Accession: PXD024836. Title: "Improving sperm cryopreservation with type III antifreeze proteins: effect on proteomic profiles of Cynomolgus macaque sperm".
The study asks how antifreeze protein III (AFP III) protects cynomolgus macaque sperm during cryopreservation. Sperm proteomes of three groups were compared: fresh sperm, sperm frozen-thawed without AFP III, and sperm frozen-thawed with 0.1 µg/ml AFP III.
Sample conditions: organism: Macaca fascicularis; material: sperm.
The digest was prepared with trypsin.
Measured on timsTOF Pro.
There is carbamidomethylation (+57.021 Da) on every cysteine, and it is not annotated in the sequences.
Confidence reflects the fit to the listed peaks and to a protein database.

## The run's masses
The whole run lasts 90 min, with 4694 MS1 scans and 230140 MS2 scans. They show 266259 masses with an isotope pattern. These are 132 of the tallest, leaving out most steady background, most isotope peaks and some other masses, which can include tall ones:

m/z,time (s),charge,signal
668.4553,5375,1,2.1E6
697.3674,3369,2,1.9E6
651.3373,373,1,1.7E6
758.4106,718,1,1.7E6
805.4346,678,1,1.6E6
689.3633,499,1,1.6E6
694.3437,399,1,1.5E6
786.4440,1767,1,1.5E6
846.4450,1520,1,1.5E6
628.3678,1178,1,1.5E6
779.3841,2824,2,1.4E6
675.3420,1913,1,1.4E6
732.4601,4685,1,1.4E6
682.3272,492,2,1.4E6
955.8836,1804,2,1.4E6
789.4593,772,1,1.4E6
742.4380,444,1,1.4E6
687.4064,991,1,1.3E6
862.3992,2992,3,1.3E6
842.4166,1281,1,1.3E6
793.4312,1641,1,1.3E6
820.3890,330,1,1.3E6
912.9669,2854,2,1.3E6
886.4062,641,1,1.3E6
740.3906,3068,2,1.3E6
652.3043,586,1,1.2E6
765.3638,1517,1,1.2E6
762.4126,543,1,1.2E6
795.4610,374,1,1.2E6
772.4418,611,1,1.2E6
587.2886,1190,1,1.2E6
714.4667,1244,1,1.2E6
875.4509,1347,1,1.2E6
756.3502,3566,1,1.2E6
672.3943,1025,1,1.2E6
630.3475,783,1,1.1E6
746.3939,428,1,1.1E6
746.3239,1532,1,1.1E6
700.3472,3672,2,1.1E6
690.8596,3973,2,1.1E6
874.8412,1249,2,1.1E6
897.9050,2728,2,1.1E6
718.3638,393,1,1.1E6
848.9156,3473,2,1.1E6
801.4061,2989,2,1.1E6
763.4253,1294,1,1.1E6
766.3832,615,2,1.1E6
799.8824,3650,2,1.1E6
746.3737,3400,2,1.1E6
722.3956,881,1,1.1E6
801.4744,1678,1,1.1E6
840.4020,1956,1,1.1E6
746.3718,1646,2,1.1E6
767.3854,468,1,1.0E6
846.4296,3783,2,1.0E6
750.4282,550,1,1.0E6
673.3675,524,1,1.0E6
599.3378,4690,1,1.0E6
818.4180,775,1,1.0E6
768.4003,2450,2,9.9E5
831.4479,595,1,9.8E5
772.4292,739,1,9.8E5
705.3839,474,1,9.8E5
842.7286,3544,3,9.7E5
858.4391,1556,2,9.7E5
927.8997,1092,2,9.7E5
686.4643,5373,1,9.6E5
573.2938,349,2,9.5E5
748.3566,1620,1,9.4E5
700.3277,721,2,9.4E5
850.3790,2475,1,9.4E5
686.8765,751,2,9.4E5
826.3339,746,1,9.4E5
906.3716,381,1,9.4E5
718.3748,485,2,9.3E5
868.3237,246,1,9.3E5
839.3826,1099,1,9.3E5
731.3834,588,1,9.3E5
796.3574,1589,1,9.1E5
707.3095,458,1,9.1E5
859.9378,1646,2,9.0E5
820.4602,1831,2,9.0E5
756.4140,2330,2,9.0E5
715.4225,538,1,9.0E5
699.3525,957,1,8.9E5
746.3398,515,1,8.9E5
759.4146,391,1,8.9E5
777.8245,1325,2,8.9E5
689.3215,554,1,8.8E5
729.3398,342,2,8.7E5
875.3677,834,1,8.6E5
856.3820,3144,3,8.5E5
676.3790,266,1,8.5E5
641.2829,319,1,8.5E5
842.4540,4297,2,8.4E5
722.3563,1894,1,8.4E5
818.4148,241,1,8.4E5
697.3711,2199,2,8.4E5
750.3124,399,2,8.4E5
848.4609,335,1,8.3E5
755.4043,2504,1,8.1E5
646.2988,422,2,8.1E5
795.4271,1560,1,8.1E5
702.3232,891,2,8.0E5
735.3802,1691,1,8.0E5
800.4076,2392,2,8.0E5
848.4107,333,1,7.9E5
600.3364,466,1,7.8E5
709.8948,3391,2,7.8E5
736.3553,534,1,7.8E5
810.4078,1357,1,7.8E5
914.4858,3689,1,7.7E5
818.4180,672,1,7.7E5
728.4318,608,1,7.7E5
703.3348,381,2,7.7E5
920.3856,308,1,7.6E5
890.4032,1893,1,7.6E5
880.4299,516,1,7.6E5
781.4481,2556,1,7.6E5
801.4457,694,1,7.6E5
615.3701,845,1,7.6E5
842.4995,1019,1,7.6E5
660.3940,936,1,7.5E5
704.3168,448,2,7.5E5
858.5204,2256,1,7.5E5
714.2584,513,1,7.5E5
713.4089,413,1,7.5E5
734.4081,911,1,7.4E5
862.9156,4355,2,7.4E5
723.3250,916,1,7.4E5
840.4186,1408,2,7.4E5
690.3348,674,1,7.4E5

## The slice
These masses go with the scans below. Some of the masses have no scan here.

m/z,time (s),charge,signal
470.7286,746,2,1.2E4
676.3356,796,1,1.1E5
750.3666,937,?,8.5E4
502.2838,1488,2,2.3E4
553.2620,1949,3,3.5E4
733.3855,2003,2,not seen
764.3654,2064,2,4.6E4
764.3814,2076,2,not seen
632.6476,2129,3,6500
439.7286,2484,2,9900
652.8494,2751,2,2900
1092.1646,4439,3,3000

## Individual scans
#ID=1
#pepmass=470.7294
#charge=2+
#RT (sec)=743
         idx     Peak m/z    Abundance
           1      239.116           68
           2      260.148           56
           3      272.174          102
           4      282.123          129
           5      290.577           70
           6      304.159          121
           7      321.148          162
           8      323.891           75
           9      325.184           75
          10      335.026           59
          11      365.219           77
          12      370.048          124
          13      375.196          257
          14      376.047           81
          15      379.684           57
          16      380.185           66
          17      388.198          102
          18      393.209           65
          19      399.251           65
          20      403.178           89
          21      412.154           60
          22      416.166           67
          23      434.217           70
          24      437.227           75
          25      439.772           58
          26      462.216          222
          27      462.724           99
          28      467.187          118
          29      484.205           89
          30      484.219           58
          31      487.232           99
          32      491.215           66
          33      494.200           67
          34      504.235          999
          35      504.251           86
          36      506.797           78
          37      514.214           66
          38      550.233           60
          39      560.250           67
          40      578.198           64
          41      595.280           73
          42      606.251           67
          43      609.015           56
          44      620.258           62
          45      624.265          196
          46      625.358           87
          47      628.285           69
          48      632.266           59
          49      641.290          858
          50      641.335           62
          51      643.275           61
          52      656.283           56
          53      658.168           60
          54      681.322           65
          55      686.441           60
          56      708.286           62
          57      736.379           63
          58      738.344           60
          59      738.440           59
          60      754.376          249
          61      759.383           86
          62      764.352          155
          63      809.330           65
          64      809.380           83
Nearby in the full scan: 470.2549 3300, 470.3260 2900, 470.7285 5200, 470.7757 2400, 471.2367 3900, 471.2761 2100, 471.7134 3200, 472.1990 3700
Best match: WLHEAER
Estimated confidence: very high, 99%
Fragment matches:
| m/z | ion |
|---|---|
| 304.159 | y2 |
| 375.196 | y3 |
| 504.235 | y4 |
| 641.290 | y5 |
| 321.148 | y5++ |
| 754.376 | y6 |
| 437.227 | b3 |
| 624.265 | y5-NH3 |
| 736.379 | y6-H2O |
| 272.174 | a2 |
| 462.216 | p-NH3++ |

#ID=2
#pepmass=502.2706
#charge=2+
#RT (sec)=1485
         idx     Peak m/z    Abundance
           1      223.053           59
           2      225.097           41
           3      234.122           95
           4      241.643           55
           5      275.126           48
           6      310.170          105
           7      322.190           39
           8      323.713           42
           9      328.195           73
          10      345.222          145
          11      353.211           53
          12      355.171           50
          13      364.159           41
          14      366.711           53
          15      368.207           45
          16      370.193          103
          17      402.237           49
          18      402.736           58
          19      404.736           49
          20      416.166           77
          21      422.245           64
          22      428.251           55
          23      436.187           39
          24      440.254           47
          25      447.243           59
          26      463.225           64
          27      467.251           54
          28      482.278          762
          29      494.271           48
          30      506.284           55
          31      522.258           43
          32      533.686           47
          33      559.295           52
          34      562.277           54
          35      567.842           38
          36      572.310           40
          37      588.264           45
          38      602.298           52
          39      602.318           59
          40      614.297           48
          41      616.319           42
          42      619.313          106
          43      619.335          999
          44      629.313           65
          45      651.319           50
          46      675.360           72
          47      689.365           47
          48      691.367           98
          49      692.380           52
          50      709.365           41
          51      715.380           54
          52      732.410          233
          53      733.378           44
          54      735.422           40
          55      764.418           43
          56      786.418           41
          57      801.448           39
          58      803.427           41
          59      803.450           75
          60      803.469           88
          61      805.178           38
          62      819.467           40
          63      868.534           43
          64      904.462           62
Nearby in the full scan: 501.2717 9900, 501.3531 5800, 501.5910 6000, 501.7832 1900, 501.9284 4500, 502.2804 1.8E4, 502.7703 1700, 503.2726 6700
Best match: AEALHHLGR
Estimated confidence: very high, 99%
Fragment matches:
| m/z | ion |
|---|---|
| 345.222 | y3 |
| 482.278 | y4 |
| 241.643 | y4++ |
| 619.335 | y5 |
| 310.170 | y5++ |
| 732.410 | y6 |
| 366.711 | y6++ |
| 803.469 | y7 |
| 402.237 | y7++ |
| 522.258 | b5 |
| 328.195 | y3-NH3 |
| 602.318 | y5-NH3 |
| 715.380 | y6-NH3 |
| 786.418 | y7-NH3 |

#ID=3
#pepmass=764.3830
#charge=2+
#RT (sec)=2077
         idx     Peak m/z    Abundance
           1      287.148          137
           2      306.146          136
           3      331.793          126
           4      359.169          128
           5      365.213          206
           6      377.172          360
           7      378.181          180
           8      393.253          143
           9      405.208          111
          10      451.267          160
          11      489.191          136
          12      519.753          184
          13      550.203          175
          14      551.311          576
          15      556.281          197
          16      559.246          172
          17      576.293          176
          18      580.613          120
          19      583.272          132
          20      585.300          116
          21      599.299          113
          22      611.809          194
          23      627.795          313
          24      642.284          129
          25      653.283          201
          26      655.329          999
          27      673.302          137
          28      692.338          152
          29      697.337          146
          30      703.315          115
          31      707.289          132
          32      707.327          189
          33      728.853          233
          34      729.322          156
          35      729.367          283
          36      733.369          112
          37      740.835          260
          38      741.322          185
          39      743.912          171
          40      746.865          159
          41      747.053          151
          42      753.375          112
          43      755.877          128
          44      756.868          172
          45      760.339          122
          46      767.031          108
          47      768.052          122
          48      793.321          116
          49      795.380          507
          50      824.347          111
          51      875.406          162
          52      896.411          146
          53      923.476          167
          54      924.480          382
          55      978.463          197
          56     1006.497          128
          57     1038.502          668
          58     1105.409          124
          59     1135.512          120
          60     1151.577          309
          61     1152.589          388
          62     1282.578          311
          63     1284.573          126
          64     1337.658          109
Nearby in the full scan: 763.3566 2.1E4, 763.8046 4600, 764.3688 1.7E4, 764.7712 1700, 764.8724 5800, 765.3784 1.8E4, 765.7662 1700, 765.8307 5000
Best match: AFSALDKEDTGFVK
Estimated confidence: very high, 99%
Fragment matches:
| m/z | ion |
|---|---|
| 393.253 | y3 |
| 551.311 | y5 |
| 795.380 | y7 |
| 923.476 | y8 |
| 1038.502 | y9 |
| 519.753 | y9++ |
| 1151.577 | y10 |
| 576.293 | y10++ |
| 611.809 | y11++ |
| 655.329 | y12++ |
| 728.853 | y13++ |
| 306.146 | b3 |
| 377.172 | b4 |
| 733.369 | b7 |
| 1135.512 | b11 |
| 1282.578 | b12 |
| 359.169 | b4-H2O |
| 559.246 | b11-H2O++ |
| 755.877 | p-NH3++ |
| 405.208 | TGFV internal |
| 1152.589 | y10 isotope |

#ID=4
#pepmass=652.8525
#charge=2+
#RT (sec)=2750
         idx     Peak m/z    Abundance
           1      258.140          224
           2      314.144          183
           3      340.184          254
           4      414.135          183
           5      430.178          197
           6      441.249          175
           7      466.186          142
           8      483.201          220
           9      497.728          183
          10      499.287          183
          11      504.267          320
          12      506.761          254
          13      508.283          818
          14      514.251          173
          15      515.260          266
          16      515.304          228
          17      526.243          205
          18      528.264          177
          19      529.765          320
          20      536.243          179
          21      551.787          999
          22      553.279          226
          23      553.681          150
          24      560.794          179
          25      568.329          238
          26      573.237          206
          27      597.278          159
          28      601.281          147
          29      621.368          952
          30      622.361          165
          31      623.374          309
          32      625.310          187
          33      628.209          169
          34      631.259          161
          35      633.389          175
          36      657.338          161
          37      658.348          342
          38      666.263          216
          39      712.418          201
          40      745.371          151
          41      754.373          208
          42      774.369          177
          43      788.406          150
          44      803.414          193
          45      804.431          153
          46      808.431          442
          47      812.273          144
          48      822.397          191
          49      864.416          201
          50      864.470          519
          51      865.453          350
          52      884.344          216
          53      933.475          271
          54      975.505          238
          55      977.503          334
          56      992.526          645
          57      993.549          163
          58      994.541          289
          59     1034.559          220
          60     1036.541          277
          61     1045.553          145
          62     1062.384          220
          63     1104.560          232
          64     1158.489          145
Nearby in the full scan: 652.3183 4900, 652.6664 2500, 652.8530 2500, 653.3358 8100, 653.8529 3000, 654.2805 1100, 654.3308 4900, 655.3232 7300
Best match: LAQQGWLGLYR
Estimated confidence: very high, 99%
Fragment matches:
| m/z | ion |
|---|---|
| 508.283 | y4 |
| 621.368 | y5 |
| 864.470 | y7 |
| 992.526 | y8 |
| 560.794 | y9++ |
| 441.249 | b4 |
| 975.505 | y8-NH3 |
| 314.144 | QQG internal |

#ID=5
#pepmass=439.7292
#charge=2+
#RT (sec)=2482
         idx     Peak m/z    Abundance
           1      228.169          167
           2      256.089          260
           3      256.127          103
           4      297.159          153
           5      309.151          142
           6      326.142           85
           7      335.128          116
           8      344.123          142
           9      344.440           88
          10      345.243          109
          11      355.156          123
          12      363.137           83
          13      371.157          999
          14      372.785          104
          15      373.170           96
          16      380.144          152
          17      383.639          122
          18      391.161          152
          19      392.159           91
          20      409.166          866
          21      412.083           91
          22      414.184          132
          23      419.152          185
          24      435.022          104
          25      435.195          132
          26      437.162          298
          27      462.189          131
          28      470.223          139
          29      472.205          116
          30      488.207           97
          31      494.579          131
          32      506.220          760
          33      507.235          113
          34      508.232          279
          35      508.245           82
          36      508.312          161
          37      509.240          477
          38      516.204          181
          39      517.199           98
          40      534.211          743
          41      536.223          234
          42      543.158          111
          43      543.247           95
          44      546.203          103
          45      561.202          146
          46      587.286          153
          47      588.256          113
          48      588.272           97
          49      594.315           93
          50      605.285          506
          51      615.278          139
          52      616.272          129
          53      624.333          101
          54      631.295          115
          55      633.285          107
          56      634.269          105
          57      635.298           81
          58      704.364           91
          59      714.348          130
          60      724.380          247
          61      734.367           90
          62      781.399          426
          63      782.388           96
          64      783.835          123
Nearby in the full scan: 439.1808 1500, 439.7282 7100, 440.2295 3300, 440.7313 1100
Best match: PGTDYVVK
Estimated confidence: very high, 98%
Fragment matches:
| m/z | ion |
|---|---|
| 345.243 | y3 |
| 508.312 | y4 |
| 724.380 | y6 |
| 781.399 | y7 |
| 256.127 | b3 |
| 371.157 | b4 |
| 534.211 | b5 |
| 633.285 | b6 |
| 228.169 | y2-H2O |
| 516.204 | b5-H2O |
| 615.278 | b6-H2O |
| 714.348 | b7-H2O |
| 506.220 | a5 |
| 605.285 | a6 |
| 380.144 | TDY internal |
| 437.162 | GTDY internal |

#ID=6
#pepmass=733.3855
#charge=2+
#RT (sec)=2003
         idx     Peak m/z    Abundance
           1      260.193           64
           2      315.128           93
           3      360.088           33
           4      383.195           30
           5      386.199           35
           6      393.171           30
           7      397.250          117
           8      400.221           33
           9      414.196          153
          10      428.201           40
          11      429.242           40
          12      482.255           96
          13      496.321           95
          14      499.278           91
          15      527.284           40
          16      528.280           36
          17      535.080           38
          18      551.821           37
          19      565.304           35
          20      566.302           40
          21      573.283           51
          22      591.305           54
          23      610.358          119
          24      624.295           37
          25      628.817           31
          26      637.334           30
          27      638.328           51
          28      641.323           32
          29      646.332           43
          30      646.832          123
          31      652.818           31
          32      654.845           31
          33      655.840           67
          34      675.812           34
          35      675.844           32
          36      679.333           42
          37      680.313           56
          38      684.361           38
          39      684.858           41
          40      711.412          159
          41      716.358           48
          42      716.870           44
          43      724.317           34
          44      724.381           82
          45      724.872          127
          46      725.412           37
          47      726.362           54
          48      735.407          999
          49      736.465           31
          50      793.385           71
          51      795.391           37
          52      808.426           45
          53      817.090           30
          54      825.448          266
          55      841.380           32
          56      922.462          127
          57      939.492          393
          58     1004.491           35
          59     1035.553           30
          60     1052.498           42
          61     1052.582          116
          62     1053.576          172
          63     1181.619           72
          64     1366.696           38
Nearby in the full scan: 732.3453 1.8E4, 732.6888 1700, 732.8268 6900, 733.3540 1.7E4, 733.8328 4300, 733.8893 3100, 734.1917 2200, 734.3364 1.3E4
Best match: VGQELNNTNVHLK
Estimated confidence: very high, 99%
Fragment matches:
| m/z | ion |
|---|---|
| 260.193 | y2 |
| 397.250 | y3 |
| 496.321 | y4 |
| 610.358 | y5 |
| 711.412 | y6 |
| 825.448 | y7 |
| 939.492 | y8 |
| 1052.582 | y9 |
| 1181.619 | y10 |
| 591.305 | y10++ |
| 1366.696 | y12 |
| 414.196 | b4 |
| 527.284 | b5 |
| 641.323 | b6 |
| 808.426 | y7-NH3 |
| 922.462 | y8-NH3 |
| 1035.553 | y9-NH3 |
| 646.332 | y11-H2O++ |
| 646.832 | y11-NH3++ |
| 624.295 | b6-NH3 |
| 1052.498 | b10-NH3 |
| 386.199 | a4 |
| 724.381 | p-H2O++ |
| 724.872 | p-NH3++ |
| 315.128 | GQE internal |

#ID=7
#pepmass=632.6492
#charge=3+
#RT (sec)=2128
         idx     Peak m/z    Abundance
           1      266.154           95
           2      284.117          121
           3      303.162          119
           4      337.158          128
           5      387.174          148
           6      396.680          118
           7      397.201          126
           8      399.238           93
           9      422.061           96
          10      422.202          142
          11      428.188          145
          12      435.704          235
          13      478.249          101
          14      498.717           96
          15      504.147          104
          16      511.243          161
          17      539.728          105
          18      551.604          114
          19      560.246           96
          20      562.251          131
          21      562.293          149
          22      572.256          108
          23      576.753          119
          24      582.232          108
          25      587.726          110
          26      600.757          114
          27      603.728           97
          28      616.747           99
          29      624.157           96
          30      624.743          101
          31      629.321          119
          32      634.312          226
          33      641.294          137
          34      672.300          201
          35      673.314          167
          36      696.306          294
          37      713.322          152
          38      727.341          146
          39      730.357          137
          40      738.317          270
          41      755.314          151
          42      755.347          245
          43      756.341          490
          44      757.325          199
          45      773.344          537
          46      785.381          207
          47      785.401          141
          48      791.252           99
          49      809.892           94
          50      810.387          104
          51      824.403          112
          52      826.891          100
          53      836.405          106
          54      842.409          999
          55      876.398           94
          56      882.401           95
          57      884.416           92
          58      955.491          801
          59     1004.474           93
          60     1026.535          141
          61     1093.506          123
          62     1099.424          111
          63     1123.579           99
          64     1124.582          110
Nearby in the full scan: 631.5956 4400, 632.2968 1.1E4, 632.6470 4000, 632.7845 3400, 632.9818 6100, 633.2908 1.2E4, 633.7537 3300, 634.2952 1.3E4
Best match: [Carbamyl]-QVKEMNPALGIDCLHK
Estimated confidence: very low, 35%
Fragment matches:
| m/z | ion |
|---|---|
| 672.300 | y5 |
| 785.381 | y6 |
| 842.409 | y7 |
| 955.491 | y8 |
| 478.249 | y8++ |
| 1026.535 | y9 |
| 1123.579 | y10 |
| 562.293 | y10++ |
| 773.344 | b6 |
| 387.174 | b6++ |
| 435.704 | b7++ |
| 824.403 | y7-H2O |
| 511.243 | b4-NH3 |
| 641.294 | b5-H2O |
| 755.347 | b6-H2O |
| 1124.582 | y10 isotope |

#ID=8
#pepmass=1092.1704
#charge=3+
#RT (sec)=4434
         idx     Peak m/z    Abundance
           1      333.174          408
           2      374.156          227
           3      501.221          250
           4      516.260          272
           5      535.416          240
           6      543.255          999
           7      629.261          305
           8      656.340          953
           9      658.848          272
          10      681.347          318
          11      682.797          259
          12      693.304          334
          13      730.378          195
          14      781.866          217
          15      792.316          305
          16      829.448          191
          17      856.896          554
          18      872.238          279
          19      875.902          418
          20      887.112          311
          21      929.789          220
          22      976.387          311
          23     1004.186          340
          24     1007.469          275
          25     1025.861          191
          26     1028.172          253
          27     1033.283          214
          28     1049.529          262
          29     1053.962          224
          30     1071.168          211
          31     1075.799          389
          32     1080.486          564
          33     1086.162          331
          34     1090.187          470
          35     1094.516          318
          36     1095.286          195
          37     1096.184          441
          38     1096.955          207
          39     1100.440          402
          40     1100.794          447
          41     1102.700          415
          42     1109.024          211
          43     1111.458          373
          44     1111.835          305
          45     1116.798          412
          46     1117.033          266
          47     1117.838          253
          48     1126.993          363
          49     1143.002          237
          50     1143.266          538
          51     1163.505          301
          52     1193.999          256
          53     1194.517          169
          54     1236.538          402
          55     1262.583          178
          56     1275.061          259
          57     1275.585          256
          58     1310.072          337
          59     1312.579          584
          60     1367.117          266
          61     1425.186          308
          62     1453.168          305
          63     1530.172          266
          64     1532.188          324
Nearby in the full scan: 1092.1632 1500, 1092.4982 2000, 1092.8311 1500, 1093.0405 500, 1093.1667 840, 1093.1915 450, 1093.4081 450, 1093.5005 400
Best match: GPM[Oxidation]AGILAYTEDEVVSTDFVGDSHSSIFDAK
Estimated confidence: low, 60%
Fragment matches:
| m/z | ion |
|---|---|
| 333.174 | y3 |
| 1163.505 | y11 |
| 1262.583 | y12 |
| 856.896 | y16++ |
| 1310.072 | y24++ |
| 543.255 | b6 |
| 656.340 | b7 |
| 1086.162 | p-H2O+++ |

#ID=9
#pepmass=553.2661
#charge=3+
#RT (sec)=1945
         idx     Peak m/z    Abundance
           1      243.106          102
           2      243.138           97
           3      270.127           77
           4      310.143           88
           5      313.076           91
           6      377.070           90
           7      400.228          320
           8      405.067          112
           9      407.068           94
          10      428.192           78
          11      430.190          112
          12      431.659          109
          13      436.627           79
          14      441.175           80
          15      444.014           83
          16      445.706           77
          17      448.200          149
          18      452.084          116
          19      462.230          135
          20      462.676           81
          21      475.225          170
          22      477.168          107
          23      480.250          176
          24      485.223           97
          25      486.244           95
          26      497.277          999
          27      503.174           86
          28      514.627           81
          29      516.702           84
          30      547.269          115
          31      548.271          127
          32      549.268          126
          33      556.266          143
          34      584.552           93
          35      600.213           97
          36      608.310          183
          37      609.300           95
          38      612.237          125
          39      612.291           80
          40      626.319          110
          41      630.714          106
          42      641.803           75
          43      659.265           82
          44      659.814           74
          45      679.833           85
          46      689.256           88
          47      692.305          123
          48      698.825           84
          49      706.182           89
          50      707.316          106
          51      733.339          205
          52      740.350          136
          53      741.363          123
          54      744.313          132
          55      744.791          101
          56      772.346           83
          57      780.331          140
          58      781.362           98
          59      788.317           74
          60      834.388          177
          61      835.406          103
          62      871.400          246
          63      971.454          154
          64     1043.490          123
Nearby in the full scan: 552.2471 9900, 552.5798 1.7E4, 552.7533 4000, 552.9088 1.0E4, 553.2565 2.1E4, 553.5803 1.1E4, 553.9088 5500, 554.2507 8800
Best match: PQNYLAHTWVADDK
Estimated confidence: very high, 99%
Fragment matches:
| m/z | ion |
|---|---|
| 448.200 | y4 |
| 547.269 | y5 |
| 733.339 | y6 |
| 834.388 | y7 |
| 971.454 | y8 |
| 659.814 | y11++ |
| 556.266 | b9++ |
| 698.825 | b12++ |
| 430.190 | y4-H2O |
| 772.346 | y13-NH3++ |
| 485.223 | b4-H2O |

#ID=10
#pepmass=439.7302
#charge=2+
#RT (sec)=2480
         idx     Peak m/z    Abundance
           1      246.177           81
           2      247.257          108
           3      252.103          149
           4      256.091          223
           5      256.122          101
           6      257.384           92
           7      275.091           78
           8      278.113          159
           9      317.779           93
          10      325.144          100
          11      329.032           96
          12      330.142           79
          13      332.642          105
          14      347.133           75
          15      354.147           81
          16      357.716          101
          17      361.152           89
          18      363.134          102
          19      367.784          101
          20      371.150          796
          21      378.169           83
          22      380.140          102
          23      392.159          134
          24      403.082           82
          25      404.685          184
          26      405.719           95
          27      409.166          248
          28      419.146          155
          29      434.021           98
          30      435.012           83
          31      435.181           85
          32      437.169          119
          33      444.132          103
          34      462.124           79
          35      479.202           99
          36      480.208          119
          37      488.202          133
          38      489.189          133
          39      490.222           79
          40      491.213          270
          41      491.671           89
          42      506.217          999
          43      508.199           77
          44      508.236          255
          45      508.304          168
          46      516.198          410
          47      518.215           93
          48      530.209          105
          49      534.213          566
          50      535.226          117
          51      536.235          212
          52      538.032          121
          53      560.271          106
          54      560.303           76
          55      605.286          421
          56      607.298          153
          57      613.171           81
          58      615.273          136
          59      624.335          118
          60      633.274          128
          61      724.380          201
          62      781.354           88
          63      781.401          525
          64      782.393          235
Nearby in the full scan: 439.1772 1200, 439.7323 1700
The same precursor as scan 5 and at about the same time. Recurring here: scan 5's b3, b4, b5, b6, y4, y6 and y7.
Best match: PGTDYVVK
Estimated confidence: high, 95%
Fragment matches:
| m/z | ion |
|---|---|
| 246.177 | y2 |
| 508.304 | y4 |
| 724.380 | y6 |
| 781.401 | y7 |
| 256.122 | b3 |
| 371.150 | b4 |
| 534.213 | b5 |
| 633.274 | b6 |
| 516.198 | b5-H2O |
| 615.273 | b6-H2O |
| 506.217 | a5 |
| 605.286 | a6 |
| 380.140 | TDY internal |

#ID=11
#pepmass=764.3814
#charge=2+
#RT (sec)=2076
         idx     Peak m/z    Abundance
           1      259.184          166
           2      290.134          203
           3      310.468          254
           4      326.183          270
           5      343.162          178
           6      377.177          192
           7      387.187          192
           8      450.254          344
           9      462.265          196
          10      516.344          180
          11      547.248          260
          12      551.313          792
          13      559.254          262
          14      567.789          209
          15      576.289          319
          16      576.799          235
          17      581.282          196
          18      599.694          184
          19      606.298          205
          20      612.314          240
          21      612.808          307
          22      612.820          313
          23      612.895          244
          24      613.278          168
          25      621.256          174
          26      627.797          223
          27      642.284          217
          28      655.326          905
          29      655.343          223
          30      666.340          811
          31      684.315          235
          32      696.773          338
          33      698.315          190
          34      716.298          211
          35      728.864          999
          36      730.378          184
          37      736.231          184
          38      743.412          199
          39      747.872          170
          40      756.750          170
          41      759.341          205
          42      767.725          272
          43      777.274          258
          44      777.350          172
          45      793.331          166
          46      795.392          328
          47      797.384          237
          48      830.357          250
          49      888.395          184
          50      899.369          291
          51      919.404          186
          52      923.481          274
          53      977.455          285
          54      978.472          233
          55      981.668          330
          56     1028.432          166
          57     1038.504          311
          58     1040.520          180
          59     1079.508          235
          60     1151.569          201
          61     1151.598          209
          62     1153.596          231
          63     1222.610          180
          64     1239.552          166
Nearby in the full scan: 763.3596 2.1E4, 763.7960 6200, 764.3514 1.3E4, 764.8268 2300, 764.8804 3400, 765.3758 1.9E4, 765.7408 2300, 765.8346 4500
The same precursor as scan 3 and at about the same time. Recurring here: that scan's y5, y7, y8, y9, y10, y10++, y12++ and y13++.
Best match: AFSALDKEDTGFVK
Estimated confidence: very high, 99%
Fragment matches:
| m/z | ion |
|---|---|
| 551.313 | y5 |
| 666.340 | y6 |
| 795.392 | y7 |
| 923.481 | y8 |
| 1038.504 | y9 |
| 1151.598 | y10 |
| 576.289 | y10++ |
| 1222.610 | y11 |
| 655.343 | y12++ |
| 728.864 | y13++ |
| 377.177 | b4 |
| 977.455 | b9 |
| 567.789 | y10-NH3++ |
| 559.254 | b11-H2O++ |
| 387.187 | SALD internal |

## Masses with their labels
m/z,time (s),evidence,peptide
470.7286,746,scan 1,WLHEAER
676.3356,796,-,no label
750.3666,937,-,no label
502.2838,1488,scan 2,AEALHHLGR
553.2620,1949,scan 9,PQNYLAHTWVADDK
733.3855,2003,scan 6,VGQELNNTNVHLK
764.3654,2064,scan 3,AFSALDKEDTGFVK
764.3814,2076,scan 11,AFSALDKEDTGFVK
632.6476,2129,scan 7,[Carbamyl]-QVKEMNPALGIDCLHK (only a guess)
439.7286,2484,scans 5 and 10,PGTDYVVK
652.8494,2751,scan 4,LAQQGWLGLYR
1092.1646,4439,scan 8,GPM[Oxidation]AGILAYTEDEVVSTDFVGDSHSSIFDAK (uncertain)